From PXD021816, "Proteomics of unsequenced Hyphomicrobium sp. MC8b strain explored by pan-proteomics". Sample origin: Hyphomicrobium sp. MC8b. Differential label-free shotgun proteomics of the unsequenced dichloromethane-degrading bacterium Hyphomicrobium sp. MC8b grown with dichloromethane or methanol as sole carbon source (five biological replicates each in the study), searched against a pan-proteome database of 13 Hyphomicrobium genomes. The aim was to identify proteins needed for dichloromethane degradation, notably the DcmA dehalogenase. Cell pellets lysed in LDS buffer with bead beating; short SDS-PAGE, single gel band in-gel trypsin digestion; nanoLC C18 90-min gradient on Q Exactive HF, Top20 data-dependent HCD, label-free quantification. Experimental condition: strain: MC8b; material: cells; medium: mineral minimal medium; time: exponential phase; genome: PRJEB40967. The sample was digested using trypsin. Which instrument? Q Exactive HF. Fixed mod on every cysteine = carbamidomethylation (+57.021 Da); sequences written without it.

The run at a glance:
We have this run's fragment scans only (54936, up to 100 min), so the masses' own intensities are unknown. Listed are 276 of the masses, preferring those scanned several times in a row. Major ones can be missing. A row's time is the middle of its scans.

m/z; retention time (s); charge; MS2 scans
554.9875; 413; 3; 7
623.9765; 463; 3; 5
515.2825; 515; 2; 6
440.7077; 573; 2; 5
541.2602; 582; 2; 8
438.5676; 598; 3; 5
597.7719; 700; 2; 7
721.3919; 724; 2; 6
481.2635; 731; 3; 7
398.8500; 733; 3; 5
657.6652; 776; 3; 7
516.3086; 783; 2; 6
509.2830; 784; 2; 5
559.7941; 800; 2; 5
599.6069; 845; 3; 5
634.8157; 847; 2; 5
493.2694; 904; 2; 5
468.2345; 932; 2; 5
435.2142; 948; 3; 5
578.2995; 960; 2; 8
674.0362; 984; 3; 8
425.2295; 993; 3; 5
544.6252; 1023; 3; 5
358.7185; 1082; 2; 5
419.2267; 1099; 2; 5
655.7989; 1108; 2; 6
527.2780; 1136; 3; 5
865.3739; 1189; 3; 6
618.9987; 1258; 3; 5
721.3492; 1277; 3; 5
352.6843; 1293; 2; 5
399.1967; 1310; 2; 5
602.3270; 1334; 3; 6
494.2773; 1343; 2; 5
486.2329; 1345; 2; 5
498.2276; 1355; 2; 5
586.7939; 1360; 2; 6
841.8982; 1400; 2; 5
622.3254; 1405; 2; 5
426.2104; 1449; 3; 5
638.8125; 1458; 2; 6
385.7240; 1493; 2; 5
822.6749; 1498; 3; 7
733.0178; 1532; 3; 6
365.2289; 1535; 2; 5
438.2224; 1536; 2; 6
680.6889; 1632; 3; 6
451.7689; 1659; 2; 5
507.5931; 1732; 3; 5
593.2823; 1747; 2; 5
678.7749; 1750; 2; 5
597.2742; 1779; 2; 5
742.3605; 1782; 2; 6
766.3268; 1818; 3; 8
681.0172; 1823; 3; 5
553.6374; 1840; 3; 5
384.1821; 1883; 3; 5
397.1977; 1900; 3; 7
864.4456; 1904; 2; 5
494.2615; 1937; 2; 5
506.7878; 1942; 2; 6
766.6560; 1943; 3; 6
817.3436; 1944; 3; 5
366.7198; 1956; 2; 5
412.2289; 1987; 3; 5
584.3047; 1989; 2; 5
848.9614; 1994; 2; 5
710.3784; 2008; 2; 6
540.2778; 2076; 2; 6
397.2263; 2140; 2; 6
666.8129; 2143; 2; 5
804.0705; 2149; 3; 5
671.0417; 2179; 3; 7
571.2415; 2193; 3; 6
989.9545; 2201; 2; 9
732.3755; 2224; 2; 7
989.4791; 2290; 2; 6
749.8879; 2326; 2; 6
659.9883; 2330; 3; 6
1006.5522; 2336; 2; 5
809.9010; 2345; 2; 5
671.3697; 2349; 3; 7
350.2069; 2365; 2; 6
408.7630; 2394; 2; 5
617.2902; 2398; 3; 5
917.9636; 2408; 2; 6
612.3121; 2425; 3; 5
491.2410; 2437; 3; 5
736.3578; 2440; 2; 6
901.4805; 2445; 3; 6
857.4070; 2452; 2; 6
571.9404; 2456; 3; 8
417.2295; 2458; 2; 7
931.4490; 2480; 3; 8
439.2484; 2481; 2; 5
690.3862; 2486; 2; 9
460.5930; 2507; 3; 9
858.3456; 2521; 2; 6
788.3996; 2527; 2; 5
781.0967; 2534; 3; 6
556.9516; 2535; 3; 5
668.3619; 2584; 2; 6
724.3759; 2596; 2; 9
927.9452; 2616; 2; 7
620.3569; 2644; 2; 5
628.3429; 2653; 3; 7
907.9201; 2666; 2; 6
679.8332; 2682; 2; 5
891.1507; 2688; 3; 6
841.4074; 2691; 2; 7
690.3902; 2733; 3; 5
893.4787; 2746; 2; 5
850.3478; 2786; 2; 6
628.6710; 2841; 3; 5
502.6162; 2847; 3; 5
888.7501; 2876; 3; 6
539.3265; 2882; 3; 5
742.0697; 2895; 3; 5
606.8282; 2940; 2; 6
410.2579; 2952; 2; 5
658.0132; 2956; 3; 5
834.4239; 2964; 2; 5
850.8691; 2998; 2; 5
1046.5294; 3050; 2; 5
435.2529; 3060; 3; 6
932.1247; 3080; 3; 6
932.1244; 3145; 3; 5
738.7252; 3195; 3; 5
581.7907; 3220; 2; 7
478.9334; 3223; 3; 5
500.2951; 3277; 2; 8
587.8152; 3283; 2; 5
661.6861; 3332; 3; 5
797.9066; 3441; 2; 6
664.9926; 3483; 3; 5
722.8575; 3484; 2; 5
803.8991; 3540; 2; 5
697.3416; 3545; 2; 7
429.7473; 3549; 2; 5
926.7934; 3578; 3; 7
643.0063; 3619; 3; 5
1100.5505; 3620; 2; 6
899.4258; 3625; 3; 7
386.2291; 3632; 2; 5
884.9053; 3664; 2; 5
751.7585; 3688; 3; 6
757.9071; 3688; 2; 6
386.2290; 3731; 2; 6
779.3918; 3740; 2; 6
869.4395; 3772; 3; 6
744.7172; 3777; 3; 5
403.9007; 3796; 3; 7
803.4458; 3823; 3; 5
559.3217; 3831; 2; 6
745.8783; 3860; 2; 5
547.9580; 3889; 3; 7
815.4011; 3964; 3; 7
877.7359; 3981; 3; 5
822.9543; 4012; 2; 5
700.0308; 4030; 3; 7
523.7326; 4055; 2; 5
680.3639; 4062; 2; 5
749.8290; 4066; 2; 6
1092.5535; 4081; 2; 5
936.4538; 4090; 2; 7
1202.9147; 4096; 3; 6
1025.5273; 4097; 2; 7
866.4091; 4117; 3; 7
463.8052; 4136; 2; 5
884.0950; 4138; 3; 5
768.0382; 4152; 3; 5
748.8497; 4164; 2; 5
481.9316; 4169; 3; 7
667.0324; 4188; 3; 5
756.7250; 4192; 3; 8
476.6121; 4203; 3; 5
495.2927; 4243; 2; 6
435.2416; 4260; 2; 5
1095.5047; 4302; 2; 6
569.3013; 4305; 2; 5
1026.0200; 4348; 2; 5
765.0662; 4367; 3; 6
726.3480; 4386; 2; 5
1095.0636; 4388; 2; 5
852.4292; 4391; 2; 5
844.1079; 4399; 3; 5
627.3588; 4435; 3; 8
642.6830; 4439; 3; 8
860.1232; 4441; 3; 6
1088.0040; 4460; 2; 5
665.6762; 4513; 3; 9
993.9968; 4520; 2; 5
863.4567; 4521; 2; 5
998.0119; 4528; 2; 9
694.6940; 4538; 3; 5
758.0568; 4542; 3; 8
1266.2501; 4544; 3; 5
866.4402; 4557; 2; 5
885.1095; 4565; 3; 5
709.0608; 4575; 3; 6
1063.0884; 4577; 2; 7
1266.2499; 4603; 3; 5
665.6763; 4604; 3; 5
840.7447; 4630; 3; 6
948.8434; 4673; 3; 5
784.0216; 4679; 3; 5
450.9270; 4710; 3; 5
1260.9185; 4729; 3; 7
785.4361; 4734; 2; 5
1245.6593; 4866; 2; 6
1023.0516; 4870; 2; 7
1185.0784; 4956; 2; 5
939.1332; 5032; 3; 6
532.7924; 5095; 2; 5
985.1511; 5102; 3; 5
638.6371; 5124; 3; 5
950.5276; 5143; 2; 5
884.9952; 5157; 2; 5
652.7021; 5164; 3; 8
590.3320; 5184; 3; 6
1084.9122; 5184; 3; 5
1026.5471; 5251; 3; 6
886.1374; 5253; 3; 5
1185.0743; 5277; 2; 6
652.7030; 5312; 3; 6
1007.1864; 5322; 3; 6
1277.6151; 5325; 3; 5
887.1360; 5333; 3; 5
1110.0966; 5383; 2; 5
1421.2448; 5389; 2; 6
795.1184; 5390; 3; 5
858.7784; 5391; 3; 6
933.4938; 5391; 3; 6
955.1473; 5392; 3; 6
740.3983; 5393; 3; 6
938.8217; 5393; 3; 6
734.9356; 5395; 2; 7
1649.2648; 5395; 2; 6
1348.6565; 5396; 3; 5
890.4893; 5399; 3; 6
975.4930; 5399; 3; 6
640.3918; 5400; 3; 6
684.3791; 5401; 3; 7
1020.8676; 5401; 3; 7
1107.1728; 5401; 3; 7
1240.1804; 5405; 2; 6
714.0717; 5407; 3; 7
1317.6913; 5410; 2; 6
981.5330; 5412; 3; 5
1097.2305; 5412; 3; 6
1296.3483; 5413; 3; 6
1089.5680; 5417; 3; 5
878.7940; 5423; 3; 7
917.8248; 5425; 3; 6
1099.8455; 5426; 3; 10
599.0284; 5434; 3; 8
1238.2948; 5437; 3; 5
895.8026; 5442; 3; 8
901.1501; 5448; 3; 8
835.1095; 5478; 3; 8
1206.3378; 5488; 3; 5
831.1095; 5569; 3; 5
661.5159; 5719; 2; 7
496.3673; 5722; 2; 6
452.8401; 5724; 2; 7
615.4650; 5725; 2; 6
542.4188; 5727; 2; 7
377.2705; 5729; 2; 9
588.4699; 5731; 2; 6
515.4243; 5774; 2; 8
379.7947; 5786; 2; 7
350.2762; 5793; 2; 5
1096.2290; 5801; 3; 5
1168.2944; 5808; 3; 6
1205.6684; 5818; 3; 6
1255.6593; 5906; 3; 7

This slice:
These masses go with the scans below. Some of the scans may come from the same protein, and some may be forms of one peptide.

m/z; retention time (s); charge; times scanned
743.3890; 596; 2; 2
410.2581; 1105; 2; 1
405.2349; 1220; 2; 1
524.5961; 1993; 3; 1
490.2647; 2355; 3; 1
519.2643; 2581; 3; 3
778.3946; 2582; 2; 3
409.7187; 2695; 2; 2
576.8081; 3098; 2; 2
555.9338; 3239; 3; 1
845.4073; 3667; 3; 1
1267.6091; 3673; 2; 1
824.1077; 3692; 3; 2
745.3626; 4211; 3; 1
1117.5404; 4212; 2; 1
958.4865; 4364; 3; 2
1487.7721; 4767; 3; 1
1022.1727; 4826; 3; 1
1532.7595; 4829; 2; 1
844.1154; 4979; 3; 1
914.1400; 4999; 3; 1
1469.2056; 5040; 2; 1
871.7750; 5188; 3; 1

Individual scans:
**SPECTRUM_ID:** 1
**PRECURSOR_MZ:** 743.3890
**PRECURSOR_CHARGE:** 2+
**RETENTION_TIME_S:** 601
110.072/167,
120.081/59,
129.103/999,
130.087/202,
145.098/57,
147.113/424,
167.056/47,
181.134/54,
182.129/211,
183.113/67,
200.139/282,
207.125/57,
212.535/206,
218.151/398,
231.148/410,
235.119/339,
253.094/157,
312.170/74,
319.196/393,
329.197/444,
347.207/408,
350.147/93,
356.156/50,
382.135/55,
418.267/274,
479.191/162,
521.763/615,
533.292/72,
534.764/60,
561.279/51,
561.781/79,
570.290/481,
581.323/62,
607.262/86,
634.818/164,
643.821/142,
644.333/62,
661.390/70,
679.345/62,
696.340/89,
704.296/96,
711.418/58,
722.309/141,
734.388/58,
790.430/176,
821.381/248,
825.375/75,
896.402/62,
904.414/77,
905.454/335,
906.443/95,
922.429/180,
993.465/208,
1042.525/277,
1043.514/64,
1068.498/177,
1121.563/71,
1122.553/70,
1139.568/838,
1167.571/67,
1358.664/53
Peptide: KAFPHSN[+0.9840]KEIGEK
Certainty: moderate
From: Phosphoenolpyruvate carboxylase (HYPDE_38928, N0BH48, Hyphomicrobium denitrificans), if the peptide is right
Assignments: 147.113: y(1), 905.454: y(8), 1042.525: y(9), 521.763: y(9)++, 1139.568: y(10), 570.290: y(10)++, 643.821: y(11)++, 679.345: y(12)++, 200.139: b(2), 347.207: b(3), 581.323: b(5), 129.103: y(1)-H2O, 130.087: y(1)-NH3, 1121.563: y(10)-H2O, 1122.553: y(10)-NH3, 561.279: y(10)-H2O++, 561.781: y(10)-NH3++, 634.818: y(11)-H2O++, 182.129: b(2)-H2O, 183.113: b(2)-NH3, 329.197: b(3)-H2O, 734.388: precursor-H2O++, 207.125: internal PH-CO, 235.119: internal PH, 110.072: immonium H, 120.081: immonium F

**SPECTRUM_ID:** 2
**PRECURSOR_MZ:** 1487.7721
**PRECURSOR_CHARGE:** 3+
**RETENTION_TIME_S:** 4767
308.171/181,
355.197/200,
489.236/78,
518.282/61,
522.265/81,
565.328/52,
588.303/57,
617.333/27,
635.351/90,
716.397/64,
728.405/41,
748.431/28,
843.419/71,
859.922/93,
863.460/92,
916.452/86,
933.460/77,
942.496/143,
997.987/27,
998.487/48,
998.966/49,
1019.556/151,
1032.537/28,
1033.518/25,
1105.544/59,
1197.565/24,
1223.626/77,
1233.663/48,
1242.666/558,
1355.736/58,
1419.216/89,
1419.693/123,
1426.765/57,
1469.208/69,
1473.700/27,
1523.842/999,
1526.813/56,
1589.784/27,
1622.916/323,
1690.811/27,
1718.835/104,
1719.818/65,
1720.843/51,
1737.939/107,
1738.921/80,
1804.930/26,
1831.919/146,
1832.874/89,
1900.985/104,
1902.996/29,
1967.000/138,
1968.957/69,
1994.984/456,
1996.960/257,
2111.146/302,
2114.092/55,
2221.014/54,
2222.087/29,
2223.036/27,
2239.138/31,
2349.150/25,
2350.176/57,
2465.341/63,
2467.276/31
Peptide: none found

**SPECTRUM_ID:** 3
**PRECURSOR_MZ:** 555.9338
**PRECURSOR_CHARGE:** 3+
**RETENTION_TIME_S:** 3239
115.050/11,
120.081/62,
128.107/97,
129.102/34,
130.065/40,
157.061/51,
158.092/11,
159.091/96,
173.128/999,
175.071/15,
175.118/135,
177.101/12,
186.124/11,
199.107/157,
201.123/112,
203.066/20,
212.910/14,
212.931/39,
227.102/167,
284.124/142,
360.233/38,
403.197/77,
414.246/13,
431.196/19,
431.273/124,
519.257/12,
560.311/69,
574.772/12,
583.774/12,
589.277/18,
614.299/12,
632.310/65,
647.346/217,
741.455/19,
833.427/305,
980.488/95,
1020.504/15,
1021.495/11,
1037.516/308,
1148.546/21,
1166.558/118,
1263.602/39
Peptide: none found

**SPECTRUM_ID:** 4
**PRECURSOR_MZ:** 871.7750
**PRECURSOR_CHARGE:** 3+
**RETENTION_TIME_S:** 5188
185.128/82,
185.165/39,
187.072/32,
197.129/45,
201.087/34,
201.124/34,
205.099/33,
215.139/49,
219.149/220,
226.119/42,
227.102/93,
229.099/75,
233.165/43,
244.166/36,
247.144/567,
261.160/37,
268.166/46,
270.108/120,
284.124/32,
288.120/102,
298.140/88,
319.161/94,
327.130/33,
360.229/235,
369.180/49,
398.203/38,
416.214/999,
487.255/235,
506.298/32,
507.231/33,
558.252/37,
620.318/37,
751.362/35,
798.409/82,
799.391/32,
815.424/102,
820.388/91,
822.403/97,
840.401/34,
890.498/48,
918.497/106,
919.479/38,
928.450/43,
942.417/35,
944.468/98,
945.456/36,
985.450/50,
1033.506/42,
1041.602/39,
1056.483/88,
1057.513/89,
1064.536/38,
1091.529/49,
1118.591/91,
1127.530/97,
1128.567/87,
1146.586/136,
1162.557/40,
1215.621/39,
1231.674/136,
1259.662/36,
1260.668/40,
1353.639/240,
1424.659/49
Peptide: GDRVTIYLPMIPEAAYAMLACTR isolated at M+1
Certainty: very strong
From: Acetyl-coenzyme A synthetase (acsA, A0A1I7NTU4, Hyphomicrobium facile)
Assignments: 507.231: y(4), 620.318: y(5), 751.362: y(6), 822.403: y(7), 985.450: y(8), 1056.483: y(9), 1127.530: y(10), 1353.639: y(12), 799.391: y(14)++, 918.497: b(8), 1146.586: b(10), 1259.662: b(11), 1033.506: y(18)-H2O++, 1128.567: b(10)-H2O, 1118.591: a(10), 1231.674: a(11), 1260.668: b(11) iso1

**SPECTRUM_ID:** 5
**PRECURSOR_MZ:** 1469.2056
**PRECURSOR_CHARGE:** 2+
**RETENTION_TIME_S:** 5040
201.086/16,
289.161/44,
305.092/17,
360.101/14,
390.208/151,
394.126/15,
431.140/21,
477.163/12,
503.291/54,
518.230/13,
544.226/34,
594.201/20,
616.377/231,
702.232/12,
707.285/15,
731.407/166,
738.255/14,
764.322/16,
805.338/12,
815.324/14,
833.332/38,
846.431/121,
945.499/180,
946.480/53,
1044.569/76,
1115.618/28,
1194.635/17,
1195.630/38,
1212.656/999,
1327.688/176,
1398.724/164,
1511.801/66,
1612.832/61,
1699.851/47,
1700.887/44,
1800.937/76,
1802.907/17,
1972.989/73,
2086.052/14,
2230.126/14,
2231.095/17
Peptide: IAEDDFGSLGDTSTLSDPAVVDDLITNR isolated at M+1
Certainty: strong
From: Acetyl-coenzyme A synthetase (acsA, A0A1I7NTU4, Hyphomicrobium facile)
Assignments: 289.161: y(2), 390.208: y(3), 503.291: y(4), 616.377: y(5), 731.407: y(6), 846.431: y(7), 945.499: y(8), 1044.569: y(9), 1115.618: y(10), 1212.656: y(11), 1327.688: y(12), 544.226: b(5), 1194.635: y(11)-H2O, 1195.630: y(11)-NH3, 201.086: internal AE, 360.101: internal EDD, 431.140: internal AEDD

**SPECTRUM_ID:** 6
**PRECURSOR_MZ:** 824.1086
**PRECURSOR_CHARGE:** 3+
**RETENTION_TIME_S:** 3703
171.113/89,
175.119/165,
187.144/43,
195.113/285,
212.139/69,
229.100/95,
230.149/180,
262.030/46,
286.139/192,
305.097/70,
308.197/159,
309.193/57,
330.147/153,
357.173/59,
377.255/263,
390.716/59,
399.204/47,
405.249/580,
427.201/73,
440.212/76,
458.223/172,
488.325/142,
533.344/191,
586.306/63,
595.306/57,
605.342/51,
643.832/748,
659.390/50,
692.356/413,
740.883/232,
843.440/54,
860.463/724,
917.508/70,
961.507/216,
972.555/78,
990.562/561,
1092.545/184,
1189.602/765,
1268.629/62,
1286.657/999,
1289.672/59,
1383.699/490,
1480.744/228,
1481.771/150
Peptide: VADATKPPPLPPPPMTPSAPYAVR
Certainty: very strong
From: Uncharacterized protein (SAMN04488557_0854, A0A1I7MZF8, Hyphomicrobium facile)
Assignments: 175.119: y(1), 605.342: y(5), 860.463: y(8), 961.507: y(9), 1092.545: y(10), 1189.602: y(11), 595.306: y(11)++, 1286.657: y(12), 643.832: y(12)++, 1383.699: y(13), 692.356: y(13)++, 1480.744: y(14), 740.883: y(14)++, 171.113: b(2), 286.139: b(3), 357.173: b(4), 458.223: b(5), 390.716: b(8)++, 990.562: b(10), 843.440: y(8)-NH3, 586.306: y(11)-H2O++, 1268.629: y(12)-H2O, 440.212: b(5)-H2O, 972.555: b(10)-H2O, 195.113: internal PP, 212.139: internal TK-H2O, 229.100: internal PM, 230.149: internal TK, 308.197: internal PPL, 330.147: internal PMT, 405.249: internal PPPL, 427.201: internal PPMT

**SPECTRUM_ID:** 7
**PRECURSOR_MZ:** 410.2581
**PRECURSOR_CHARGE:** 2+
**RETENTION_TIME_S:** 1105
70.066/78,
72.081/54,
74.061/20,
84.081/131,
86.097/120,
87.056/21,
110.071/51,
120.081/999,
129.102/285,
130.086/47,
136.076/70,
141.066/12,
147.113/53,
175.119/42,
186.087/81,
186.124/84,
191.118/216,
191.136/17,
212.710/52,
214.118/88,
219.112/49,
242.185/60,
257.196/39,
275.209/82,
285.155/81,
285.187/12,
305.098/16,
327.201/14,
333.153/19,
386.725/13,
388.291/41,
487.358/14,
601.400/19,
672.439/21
Peptide: FANVLKK
Certainty: very strong
From: Acetyl-coenzyme A synthetase (acsA, A0A1I7NTU4, Hyphomicrobium facile)
Assignments: 147.113: y(1), 275.209: y(2), 388.291: y(3), 487.358: y(4), 601.400: y(5), 672.439: y(6), 219.112: b(2), 333.153: b(3), 129.102: y(1)-H2O, 130.086: y(1)-NH3, 257.196: y(2)-H2O, 191.118: a(2), 186.087: internal AN, 186.124: internal NV-CO, 214.118: internal NV, 242.185: internal LK, 285.155: internal ANV, 327.201: internal NVL, 72.081: immonium V, 84.081: immonium K-NH3, 86.097: immonium L/I, 87.056: immonium N, 120.081: immonium F

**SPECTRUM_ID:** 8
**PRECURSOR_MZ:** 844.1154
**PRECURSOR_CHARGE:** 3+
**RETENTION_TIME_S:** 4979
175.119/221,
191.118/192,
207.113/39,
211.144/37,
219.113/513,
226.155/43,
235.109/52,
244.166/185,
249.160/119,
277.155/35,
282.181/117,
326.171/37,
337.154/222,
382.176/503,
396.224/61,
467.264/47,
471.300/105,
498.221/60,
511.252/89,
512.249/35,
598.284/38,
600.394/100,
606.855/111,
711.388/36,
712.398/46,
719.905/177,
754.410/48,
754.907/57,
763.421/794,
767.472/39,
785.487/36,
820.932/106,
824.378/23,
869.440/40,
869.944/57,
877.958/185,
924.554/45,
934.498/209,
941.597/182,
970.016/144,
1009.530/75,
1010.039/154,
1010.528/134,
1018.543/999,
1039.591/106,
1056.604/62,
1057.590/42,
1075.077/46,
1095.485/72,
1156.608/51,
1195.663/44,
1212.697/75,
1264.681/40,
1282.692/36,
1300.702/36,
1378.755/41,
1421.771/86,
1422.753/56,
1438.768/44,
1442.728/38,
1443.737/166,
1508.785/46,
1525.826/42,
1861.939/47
Peptide: no confident match

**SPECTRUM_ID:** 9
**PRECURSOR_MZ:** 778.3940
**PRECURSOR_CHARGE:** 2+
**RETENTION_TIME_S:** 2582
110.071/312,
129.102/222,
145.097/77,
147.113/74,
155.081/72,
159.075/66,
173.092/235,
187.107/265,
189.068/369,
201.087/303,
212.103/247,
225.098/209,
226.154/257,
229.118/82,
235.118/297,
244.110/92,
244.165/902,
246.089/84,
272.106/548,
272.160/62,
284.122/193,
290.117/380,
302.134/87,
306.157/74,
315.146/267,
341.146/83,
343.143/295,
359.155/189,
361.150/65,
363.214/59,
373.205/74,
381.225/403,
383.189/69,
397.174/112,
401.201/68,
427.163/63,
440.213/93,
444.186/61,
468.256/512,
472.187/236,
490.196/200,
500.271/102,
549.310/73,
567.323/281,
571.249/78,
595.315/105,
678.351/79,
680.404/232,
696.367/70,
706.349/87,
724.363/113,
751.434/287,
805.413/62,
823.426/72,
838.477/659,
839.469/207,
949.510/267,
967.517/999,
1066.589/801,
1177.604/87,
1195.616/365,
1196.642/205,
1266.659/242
Peptide: MGTAEVESALVSHPK
Certainty: very strong
From: Acetyl-coenzyme A synthetase (acsA, A0A1I7NTU4, Hyphomicrobium facile)
Assignments: 147.113: y(1), 244.165: y(2), 381.225: y(3), 468.256: y(4), 567.323: y(5), 680.404: y(6), 751.434: y(7), 838.477: y(8), 967.517: y(9), 1066.589: y(10), 1195.616: y(11), 1266.659: y(12), 189.068: b(2), 290.117: b(3), 361.150: b(4), 490.196: b(5), 129.102: y(1)-H2O, 226.154: y(2)-H2O, 363.214: y(3)-H2O, 549.310: y(5)-H2O, 949.510: y(9)-H2O, 1177.604: y(11)-H2O, 272.106: b(3)-H2O, 343.143: b(4)-H2O, 472.187: b(5)-H2O, 571.249: b(6)-H2O, 145.097: internal TA-CO, 155.081: internal TA-H2O, 159.075: internal GT, 173.092: internal TA, 187.107: internal VS, 201.087: internal AE, 225.098: internal SH, 229.118: internal EV, 235.118: internal HP, 272.160: internal SAL, 284.122: internal TAE-H2O, 302.134: internal TAE, 359.155: internal GTAE, 401.201: internal TAEV, 110.071: immonium H

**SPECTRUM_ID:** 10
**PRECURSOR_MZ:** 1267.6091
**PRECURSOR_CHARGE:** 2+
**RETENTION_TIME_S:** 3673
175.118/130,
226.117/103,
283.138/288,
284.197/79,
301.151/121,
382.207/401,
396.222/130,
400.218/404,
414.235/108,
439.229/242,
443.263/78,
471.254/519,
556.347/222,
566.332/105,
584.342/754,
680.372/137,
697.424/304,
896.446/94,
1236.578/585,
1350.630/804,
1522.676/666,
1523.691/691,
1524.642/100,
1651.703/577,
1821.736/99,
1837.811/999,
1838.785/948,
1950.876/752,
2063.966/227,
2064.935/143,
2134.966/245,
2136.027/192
Peptide: GDKVAIIWEGDNPNESEQITYR
Certainty: very strong
From: Acetyl-coenzyme A synthetase (acsA, A0A1I7NTU4, Hyphomicrobium facile)
Assignments: 175.118: y(1), 439.229: y(3), 680.372: y(5), 896.446: y(7), 1236.578: y(10), 1350.630: y(11), 1522.676: y(13), 1651.703: y(14), 1837.811: y(15), 1950.876: y(16), 2063.966: y(17), 301.151: b(3), 400.218: b(4), 471.254: b(5), 584.342: b(6), 697.424: b(7), 283.138: b(3)-H2O, 382.207: b(4)-H2O, 566.332: b(6)-H2O, 443.263: a(5), 556.347: a(6), 284.197: internal VAI, 414.235: internal DKVA, 1523.691: y(13) iso1

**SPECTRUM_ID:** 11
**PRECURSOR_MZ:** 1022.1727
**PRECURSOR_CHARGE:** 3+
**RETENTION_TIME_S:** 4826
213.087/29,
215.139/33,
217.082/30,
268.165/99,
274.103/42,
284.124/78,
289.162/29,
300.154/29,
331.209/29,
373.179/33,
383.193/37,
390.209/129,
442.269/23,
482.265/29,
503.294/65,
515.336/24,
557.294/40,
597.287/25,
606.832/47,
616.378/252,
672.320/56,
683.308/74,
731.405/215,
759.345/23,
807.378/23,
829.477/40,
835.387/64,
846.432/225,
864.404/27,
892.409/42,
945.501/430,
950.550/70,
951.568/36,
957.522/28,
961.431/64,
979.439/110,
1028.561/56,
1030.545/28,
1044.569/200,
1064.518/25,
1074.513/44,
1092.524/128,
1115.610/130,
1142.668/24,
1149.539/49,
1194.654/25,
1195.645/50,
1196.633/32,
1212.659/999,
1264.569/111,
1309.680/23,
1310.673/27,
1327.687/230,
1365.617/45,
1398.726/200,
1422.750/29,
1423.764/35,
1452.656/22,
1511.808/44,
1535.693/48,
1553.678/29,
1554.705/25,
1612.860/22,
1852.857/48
Peptide: KIAEDDFGSLGDTSTLSDPAVVDDLITNR
Certainty: very strong
From: Acetyl-coenzyme A synthetase (acsA, A0A1I7NTU4, Hyphomicrobium facile)
Assignments: 289.162: y(2), 390.209: y(3), 503.294: y(4), 616.378: y(5), 731.405: y(6), 846.432: y(7), 945.501: y(8), 1044.569: y(9), 1115.610: y(10), 1212.659: y(11), 606.832: y(11)++, 1327.687: y(12), 442.269: b(4), 557.294: b(5), 672.320: b(6), 1852.857: b(18), 373.179: y(3)-NH3, 1194.654: y(11)-H2O, 1309.680: y(12)-H2O, 213.087: internal DP, 215.139: internal TL, 217.082: internal DT, 268.165: internal PAV, 274.103: internal GDT, 284.124: internal DPA, 383.193: internal DPAV, 482.265: internal PAVVD, 597.287: internal PAVVDD, 1310.673: y(12)-H2O iso1

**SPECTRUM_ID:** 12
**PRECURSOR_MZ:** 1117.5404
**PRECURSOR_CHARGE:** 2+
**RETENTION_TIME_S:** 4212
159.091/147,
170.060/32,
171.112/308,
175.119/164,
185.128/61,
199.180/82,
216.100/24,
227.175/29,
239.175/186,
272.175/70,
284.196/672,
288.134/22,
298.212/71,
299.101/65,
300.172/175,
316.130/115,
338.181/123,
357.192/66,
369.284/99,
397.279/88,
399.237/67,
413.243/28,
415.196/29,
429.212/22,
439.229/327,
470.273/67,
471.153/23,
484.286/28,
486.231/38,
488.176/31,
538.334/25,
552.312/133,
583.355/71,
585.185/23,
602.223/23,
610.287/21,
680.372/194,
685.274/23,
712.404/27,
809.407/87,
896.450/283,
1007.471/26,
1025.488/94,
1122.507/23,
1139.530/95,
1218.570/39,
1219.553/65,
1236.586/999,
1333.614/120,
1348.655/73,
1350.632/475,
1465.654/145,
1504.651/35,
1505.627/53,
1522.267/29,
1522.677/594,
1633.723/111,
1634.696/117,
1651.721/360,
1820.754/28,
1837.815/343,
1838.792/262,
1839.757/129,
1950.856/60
Against scan 10, the neutral mass is about 300.14 Da lighter. Shared peaks include scan 10's y(5), y(7), y(10), y(11), y(13), y(14), y(15) and y(16). Moved by the same mass: scan 10's b(5) to 171.112 (b(2) here), b(6) to 284.196 (b(3) here), b(7) to 397.279 (b(4) here).
Peptide: VAIIWEGDNPNESEQITYR
Certainty: very strong
From: Acetyl-coenzyme A synthetase (acsA, A0A1I7NTU4, Hyphomicrobium facile)
Assignments: 175.119: y(1), 338.181: y(2), 439.229: y(3), 552.312: y(4), 680.372: y(5), 809.407: y(6), 896.450: y(7), 1025.488: y(8), 1139.530: y(9), 1236.586: y(10), 1350.632: y(11), 1465.654: y(12), 1522.677: y(13), 1651.721: y(14), 1837.815: y(15), 1950.856: y(16), 171.112: b(2), 284.196: b(3), 397.279: b(4), 583.355: b(5), 712.404: b(6), 1007.471: y(8)-H2O, 1122.507: y(9)-NH3, 1218.570: y(10)-H2O, 1219.553: y(10)-NH3, 610.287: y(10)-NH3++, 1333.614: y(11)-NH3, 1504.651: y(13)-H2O, 1505.627: y(13)-NH3, 1633.723: y(14)-H2O, 1634.696: y(14)-NH3, 1820.754: y(15)-NH3, 369.284: a(4), 185.128: internal AI, 199.180: internal II-CO, 227.175: internal II, 272.175: internal IW-CO, 288.134: internal WE-CO, 298.212: internal AII, 300.172: internal IW, 316.130: internal WE, 429.212: internal IWE, 486.231: internal IWEG, 488.176: internal WEGD, 685.274: internal PNESEQ, 159.091: immonium W

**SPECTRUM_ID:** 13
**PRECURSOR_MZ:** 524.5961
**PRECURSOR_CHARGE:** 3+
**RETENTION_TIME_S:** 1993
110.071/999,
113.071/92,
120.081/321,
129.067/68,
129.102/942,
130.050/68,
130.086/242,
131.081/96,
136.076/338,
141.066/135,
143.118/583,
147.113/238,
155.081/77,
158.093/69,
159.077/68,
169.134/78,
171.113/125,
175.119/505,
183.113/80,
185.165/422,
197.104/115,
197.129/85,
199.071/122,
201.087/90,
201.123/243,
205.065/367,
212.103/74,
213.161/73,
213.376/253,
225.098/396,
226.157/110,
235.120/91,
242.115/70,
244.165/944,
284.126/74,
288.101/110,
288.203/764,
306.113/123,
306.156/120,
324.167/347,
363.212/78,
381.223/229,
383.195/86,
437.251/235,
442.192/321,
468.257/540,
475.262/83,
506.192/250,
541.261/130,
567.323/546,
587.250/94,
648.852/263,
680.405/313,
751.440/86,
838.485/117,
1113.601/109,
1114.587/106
Compared with scan 9, this peptide measures about 15.99 Da heavier. Shared peaks include that scan's y(1), y(2), y(3), y(4), y(5), y(6), y(7) and y(8). Shifted by that mass: that scan's b(2) to 205.065, b(3) to 306.113, b(5) to 506.192.
Peptide: M[+15.9949]GTAEVESALVSHPK
Certainty: very strong
From: Acetyl-coenzyme A synthetase (acsA, A0A1I7NTU4, Hyphomicrobium facile)
Assignments: 147.113: y(1), 244.165: y(2), 381.223: y(3), 468.257: y(4), 567.323: y(5), 680.405: y(6), 751.440: y(7), 838.485: y(8), 205.065: b(2), 306.113: b(3), 506.192: b(5), 129.102: y(1)-H2O, 130.086: y(1)-NH3, 226.157: y(2)-H2O, 363.212: y(3)-H2O, 475.262: y(9)-H2O++, 141.066: b(2)-CH4SO, 242.115: b(3)-CH4SO, 288.101: b(3)-H2O, 442.192: b(5)-CH4SO, 541.261: b(6)-CH4SO, 587.250: b(6)-H2O, 306.156: internal VSH-H2O, 324.167: internal VSH, 437.251: internal LVSH, 110.071: immonium H

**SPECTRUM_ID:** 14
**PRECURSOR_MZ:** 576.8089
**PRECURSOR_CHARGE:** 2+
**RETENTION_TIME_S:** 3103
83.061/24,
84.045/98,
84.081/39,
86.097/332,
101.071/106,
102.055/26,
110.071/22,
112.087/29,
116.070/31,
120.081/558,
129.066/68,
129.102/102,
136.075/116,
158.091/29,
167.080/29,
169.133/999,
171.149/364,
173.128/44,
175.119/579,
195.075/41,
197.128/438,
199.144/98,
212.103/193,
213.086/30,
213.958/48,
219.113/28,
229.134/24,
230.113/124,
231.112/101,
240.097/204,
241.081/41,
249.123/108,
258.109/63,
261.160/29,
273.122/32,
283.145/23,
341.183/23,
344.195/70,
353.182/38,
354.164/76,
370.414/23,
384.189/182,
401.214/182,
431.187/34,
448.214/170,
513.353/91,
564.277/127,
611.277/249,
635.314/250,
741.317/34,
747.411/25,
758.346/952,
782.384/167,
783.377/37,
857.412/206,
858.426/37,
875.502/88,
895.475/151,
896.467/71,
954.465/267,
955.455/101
Peptide: VVPVFYGTDR
Certainty: very strong
From: Esterase/lipase superfamily enzyme (SAMN04488557_2360, A0A1I7NIR3, Hyphomicrobium facile)
Assignments: 175.119: y(1), 448.214: y(4), 611.277: y(5), 758.346: y(6), 857.412: y(7), 954.465: y(8), 199.144: b(2), 158.091: y(1)-NH3, 273.122: y(2)-NH3, 431.187: y(4)-NH3, 741.317: y(6)-NH3, 171.149: a(2), 169.133: internal VP-CO, 197.128: internal VP, 344.195: internal PVF, 564.277: internal PVFYG, 112.087: immonium R-NH3, 120.081: immonium F, 136.075: immonium Y

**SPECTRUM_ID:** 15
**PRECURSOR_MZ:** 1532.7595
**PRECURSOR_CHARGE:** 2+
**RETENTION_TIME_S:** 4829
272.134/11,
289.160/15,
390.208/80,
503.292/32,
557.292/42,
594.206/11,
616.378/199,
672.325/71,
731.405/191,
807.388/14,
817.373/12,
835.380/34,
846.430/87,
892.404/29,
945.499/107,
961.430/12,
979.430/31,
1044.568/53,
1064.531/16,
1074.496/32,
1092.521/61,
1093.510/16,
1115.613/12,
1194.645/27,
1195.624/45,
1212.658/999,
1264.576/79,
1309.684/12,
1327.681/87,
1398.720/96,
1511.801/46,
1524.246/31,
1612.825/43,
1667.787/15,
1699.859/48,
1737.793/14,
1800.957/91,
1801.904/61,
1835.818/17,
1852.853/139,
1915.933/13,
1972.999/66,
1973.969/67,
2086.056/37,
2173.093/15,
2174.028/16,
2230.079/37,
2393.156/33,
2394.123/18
The same neutral mass as scan 11, in a different charge state and at about the same time. Recurring here: that scan's y(5), y(6), y(7), y(8), y(9), y(10), y(11) and y(12).
Peptide: KIAEDDFGSLGDTSTLSDPAVVDDLITNR
Certainty: strong
From: Acetyl-coenzyme A synthetase (acsA, A0A1I7NTU4, Hyphomicrobium facile)
Assignments: 289.160: y(2), 390.208: y(3), 503.292: y(4), 616.378: y(5), 731.405: y(6), 846.430: y(7), 945.499: y(8), 1044.568: y(9), 1115.613: y(10), 1212.658: y(11), 1327.681: y(12), 2393.156: y(23), 557.292: b(5), 672.325: b(6), 1852.853: b(18), 272.134: y(2)-NH3, 1194.645: y(11)-H2O, 1195.624: y(11)-NH3, 1309.684: y(12)-H2O, 817.373: b(16)-NH3++, 1835.818: b(18)-NH3, 1524.246: precursor-NH3++

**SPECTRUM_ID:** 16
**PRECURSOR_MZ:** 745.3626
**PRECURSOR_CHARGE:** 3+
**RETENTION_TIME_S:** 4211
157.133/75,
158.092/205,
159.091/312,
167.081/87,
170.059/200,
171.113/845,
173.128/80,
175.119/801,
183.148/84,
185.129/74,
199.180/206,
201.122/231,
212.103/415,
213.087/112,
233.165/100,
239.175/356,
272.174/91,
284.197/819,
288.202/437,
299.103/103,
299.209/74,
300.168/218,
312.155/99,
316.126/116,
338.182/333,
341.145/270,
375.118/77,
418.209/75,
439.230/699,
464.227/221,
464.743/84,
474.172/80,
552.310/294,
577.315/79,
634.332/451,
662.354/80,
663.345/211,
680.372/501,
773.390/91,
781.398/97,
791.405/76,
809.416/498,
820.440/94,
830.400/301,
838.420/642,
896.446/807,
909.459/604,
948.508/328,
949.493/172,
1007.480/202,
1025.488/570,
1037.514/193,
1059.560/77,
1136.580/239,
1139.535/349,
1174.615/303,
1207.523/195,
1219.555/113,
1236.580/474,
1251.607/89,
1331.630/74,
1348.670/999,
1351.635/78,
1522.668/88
Same neutral mass as scan 12, in a different charge state and at about the same time. Shared peaks include scan 12's y(4), y(5), y(6), y(7), y(8), y(9), y(10) and y(13).
Peptide: VAIIWEGDNPNESEQITYR
Certainty: very strong
From: Acetyl-coenzyme A synthetase (acsA, A0A1I7NTU4, Hyphomicrobium facile)
Assignments: 175.119: y(1), 338.182: y(2), 439.230: y(3), 552.310: y(4), 680.372: y(5), 809.416: y(6), 896.446: y(7), 1025.488: y(8), 1139.535: y(9), 1236.580: y(10), 1522.668: y(13), 171.113: b(2), 284.197: b(3), 158.092: y(1)-NH3, 663.345: y(5)-NH3, 791.405: y(6)-H2O, 1007.480: y(8)-H2O, 1219.555: y(10)-NH3, 157.133: internal AI-CO, 185.129: internal AI, 212.103: internal NP, 272.174: internal IW-CO, 300.168: internal IW, 316.126: internal WE, 341.145: internal PNE, 159.091: immonium W

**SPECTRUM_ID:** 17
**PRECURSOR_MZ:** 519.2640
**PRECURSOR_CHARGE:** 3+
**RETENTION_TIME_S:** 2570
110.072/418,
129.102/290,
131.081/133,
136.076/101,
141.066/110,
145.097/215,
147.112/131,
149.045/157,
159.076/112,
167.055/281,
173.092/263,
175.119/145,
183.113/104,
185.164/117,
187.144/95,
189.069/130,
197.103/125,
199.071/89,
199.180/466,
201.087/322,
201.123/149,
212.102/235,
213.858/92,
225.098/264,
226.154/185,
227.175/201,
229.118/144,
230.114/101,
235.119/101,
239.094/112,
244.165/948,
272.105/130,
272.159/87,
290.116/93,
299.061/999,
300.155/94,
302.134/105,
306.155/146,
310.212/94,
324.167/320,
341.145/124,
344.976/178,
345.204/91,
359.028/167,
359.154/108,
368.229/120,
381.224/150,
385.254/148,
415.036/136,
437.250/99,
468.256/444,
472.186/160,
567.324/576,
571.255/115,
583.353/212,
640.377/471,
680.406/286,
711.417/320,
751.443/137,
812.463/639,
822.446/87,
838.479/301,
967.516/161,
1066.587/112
Same neutral mass as scan 9, in a different charge state and at about the same time. Recurring here: that scan's y(3), y(4), y(5), y(6), y(7), y(8), y(9) and y(10).
Peptide: MGTAEVESALVSHPK
Certainty: very strong
From: Acetyl-coenzyme A synthetase (acsA, A0A1I7NTU4, Hyphomicrobium facile)
Assignments: 147.112: y(1), 244.165: y(2), 381.224: y(3), 468.256: y(4), 567.324: y(5), 680.406: y(6), 751.443: y(7), 838.479: y(8), 967.516: y(9), 1066.587: y(10), 189.069: b(2), 290.116: b(3), 129.102: y(1)-H2O, 226.154: y(2)-H2O, 272.105: b(3)-H2O, 472.186: b(5)-H2O, 571.255: b(6)-H2O, 212.102: internal GTA-H2O, 230.114: internal GTA, 272.159: internal SAL, 300.155: internal AEV, 302.134: internal TAE, 306.155: internal VSH-H2O, 324.167: internal VSH, 359.154: internal GTAE, 437.250: internal LVSH, 110.072: immonium H

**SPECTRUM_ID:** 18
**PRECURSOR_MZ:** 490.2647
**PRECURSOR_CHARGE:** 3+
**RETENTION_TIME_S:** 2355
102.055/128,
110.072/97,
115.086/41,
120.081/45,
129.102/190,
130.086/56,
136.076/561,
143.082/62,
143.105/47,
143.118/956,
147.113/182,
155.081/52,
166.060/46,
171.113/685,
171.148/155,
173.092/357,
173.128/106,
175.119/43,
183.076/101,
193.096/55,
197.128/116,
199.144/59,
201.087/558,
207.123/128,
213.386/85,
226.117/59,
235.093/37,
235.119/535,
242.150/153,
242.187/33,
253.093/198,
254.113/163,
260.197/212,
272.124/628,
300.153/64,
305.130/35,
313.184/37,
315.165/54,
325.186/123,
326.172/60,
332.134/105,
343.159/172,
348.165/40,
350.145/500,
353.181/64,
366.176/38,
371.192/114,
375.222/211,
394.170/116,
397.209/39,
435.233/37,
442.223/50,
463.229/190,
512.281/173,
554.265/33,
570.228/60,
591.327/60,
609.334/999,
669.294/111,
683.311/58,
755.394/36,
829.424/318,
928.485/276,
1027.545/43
Peptide: VAEAAVVGYPHDLK
Certainty: very strong
From: Acetyl-coenzyme A synthetase (acsA, A0A1I7NTU4, Hyphomicrobium facile)
Assignments: 147.113: y(1), 260.197: y(2), 375.222: y(3), 512.281: y(4), 609.334: y(5), 829.424: y(7), 928.485: y(8), 1027.545: y(9), 171.113: b(2), 300.153: b(3), 371.192: b(4), 442.223: b(5), 129.102: y(1)-H2O, 130.086: y(1)-NH3, 242.187: y(2)-H2O, 591.327: y(5)-H2O, 353.181: b(4)-H2O, 143.118: a(2), 115.086: internal AA-CO, 143.082: internal AA, 171.148: internal VV-CO, 173.092: internal AE-CO, 183.076: internal AE-H2O, 199.144: internal VV, 201.087: internal AE, 207.123: internal PH-CO, 235.119: internal PH, 242.150: internal AAV, 253.093: internal HD, 254.113: internal AEA-H2O, 272.124: internal AEA, 343.159: internal AEAA, 350.145: internal PHD, 366.176: internal HDL, 463.229: internal PHDL, 102.055: immonium E, 110.072: immonium H, 136.076: immonium Y

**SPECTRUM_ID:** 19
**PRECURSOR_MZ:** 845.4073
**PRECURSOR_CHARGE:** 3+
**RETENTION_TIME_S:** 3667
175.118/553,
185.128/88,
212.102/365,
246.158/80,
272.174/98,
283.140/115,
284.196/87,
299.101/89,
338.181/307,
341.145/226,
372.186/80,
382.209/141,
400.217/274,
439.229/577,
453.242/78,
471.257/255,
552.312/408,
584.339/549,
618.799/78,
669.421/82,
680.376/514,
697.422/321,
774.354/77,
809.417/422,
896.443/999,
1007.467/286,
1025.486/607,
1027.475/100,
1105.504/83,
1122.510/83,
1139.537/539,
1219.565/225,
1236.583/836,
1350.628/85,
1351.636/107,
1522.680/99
The same neutral mass as scan 10, at another charge and at about the same time. Recurring here: that scan's b(7), y(1), y(3), y(5), y(7), y(10), y(11) and y(13).
Peptide: GDKVAIIWEGDNPNESEQITYR
Certainty: very strong
From: Acetyl-coenzyme A synthetase (acsA, A0A1I7NTU4, Hyphomicrobium facile)
Assignments: 175.118: y(1), 338.181: y(2), 439.229: y(3), 552.312: y(4), 680.376: y(5), 809.417: y(6), 896.443: y(7), 1025.486: y(8), 1139.537: y(9), 1236.583: y(10), 618.799: y(10)++, 1350.628: y(11), 1522.680: y(13), 400.217: b(4), 471.257: b(5), 584.339: b(6), 697.422: b(7), 1007.467: y(8)-H2O, 1122.510: y(9)-NH3, 1219.565: y(10)-NH3, 283.140: b(3)-H2O, 382.209: b(4)-H2O, 453.242: b(5)-H2O, 185.128: internal AI, 212.102: internal NP, 284.196: internal VAI, 341.145: internal PNE, 1351.636: y(11) iso1

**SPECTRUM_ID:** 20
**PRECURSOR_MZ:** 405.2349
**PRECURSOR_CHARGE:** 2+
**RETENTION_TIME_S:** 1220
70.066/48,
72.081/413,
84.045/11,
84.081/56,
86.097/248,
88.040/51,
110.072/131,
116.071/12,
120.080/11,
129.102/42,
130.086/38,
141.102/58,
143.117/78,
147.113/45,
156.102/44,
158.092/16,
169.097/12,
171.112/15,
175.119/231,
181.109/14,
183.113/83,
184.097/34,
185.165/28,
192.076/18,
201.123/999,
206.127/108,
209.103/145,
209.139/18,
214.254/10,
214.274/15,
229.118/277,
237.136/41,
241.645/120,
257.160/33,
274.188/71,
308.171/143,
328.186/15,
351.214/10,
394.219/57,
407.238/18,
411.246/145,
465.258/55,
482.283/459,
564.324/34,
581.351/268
Peptide: DLVAHVR
Certainty: very strong
From: Acetyl-coenzyme A synthetase (acsA, A0A1I7NTU4, Hyphomicrobium facile)
Assignments: 175.119: y(1), 274.188: y(2), 411.246: y(3), 482.283: y(4), 241.645: y(4)++, 581.351: y(5), 229.118: b(2), 328.186: b(3), 158.092: y(1)-NH3, 257.160: y(2)-NH3, 394.219: y(3)-NH3, 465.258: y(4)-NH3, 564.324: y(5)-NH3, 88.040: a(1), 201.123: a(2), 143.117: internal VA-CO, 171.112: internal VA, 181.109: internal AH-CO, 209.103: internal AH, 209.139: internal HV-CO, 237.136: internal HV, 308.171: internal VAH, 407.238: internal VAHV, 72.081: immonium V, 86.097: immonium L/I, 110.072: immonium H

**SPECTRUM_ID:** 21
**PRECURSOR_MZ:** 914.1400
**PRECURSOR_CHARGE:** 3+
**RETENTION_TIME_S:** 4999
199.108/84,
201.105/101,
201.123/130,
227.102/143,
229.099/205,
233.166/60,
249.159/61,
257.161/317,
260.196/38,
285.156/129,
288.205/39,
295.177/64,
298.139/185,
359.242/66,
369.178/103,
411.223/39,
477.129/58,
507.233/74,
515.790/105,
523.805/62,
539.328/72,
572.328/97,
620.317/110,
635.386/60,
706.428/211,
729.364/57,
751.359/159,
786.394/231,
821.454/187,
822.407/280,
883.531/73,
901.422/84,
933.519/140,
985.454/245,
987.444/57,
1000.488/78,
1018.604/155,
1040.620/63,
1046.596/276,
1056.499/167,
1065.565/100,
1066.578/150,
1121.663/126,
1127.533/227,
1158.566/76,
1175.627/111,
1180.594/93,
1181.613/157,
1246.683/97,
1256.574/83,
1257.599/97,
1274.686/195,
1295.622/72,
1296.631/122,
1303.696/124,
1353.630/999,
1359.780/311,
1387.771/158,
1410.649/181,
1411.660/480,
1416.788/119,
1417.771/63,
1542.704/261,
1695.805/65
Peptide: KGDRVTIYLPMIPEAAYAMLACTR
Certainty: very strong
From: Acetyl-coenzyme A synthetase (acsA, A0A1I7NTU4, Hyphomicrobium facile)
Assignments: 507.233: y(4), 620.317: y(5), 751.359: y(6), 822.407: y(7), 985.454: y(8), 1056.499: y(9), 1127.533: y(10), 1256.574: y(11), 1353.630: y(12), 933.519: b(8), 1046.596: b(9), 523.805: b(9)++, 572.328: b(10)++, 1274.686: b(11), 1387.771: b(12), 1018.604: a(9), 1359.780: a(12), 298.139: internal PEA, 369.178: internal PEAA, 411.223: internal IPEA

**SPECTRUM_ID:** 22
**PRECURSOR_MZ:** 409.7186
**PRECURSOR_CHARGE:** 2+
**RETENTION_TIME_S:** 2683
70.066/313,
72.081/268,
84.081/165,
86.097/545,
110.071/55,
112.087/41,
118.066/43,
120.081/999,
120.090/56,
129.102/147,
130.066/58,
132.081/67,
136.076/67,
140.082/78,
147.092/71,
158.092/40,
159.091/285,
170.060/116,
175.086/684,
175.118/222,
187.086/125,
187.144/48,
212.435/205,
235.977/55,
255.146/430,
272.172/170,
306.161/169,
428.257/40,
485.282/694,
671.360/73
Peptide: FWGGVPR
Certainty: strong
From: Esterase/lipase superfamily enzyme (SAMN04488557_2360, A0A1I7NIR3, Hyphomicrobium facile)
Assignments: 175.118: y(1), 272.172: y(2), 428.257: y(4), 485.282: y(5), 671.360: y(6), 158.092: y(1)-NH3, 255.146: y(2)-NH3, 306.161: a(2), 70.066: immonium P, 72.081: immonium V, 112.087: immonium R-NH3, 120.081: immonium F, 159.091: immonium W

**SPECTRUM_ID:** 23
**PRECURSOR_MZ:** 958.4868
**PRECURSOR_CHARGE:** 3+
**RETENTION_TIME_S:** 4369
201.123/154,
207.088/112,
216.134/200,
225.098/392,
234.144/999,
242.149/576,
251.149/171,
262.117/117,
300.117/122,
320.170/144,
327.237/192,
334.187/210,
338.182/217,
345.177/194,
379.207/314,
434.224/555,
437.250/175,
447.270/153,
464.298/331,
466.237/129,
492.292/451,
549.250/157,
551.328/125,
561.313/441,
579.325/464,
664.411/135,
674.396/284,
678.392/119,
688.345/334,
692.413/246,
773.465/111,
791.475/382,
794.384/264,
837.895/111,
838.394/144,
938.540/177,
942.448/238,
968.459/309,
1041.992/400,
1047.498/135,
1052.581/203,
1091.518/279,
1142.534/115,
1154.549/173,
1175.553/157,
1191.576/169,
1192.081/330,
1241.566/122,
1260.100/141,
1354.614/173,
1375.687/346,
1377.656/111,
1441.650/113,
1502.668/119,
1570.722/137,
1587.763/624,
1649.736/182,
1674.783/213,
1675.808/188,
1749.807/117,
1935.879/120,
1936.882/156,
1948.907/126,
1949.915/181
Peptide: none found

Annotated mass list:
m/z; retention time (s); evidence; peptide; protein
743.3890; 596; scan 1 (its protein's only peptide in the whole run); KAFPHSN[+0.9840]KEIGEK (uncertain); Phosphoenolpyruvate carboxylase (N0BH48), if the peptide is right (rests on one peptide)
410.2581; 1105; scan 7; FANVLKK; acsA
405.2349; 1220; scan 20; DLVAHVR; acsA
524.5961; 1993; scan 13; M[+15.9949]GTAEVESALVSHPK; acsA
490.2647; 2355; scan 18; VAEAAVVGYPHDLK; acsA
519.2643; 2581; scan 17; MGTAEVESALVSHPK; acsA
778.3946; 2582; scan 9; MGTAEVESALVSHPK; acsA
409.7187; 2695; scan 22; FWGGVPR; Esterase/lipase superfamily enzyme (A0A1I7NIR3)
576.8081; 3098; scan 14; VVPVFYGTDR; Esterase/lipase superfamily enzyme (A0A1I7NIR3)
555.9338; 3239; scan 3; unknown; -
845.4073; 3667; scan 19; GDKVAIIWEGDNPNESEQITYR; acsA
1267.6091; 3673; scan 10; GDKVAIIWEGDNPNESEQITYR; acsA
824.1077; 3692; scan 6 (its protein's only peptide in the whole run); VADATKPPPLPPPPMTPSAPYAVR; Uncharacterized protein (A0A1I7MZF8) (rests on one peptide)
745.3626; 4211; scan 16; VAIIWEGDNPNESEQITYR; acsA
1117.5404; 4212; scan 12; VAIIWEGDNPNESEQITYR; acsA
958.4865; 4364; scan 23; unknown; -
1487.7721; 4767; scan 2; unknown; -
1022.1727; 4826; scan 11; KIAEDDFGSLGDTSTLSDPAVVDDLITNR; acsA
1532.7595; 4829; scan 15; KIAEDDFGSLGDTSTLSDPAVVDDLITNR; acsA
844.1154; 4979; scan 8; unknown; -
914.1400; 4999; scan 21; KGDRVTIYLPMIPEAAYAMLACTR; acsA
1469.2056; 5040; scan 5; IAEDDFGSLGDTSTLSDPAVVDDLITNR isolated at M+1; acsA
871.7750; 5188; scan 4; GDRVTIYLPMIPEAAYAMLACTR isolated at M+1; acsA

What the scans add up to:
- Scans 4, 5, 7, 9, 10, 11, 12, 13, 15, 16, 17, 18, 19, 20 and 21: 10 peptides of Acetyl-coenzyme A synthetase (acsA, A0A1I7NTU4, Hyphomicrobium facile). These scans cover residues 89-110, 119-125, 130-153, 524-552, 575-581 and 614-642 of its 648 residues.
- Scans 14 and 22: 2 peptides of Esterase/lipase superfamily enzyme (SAMN04488557_2360, A0A1I7NIR3, Hyphomicrobium facile). These scans cover residues 229-238 and 482-488 of its 568 residues.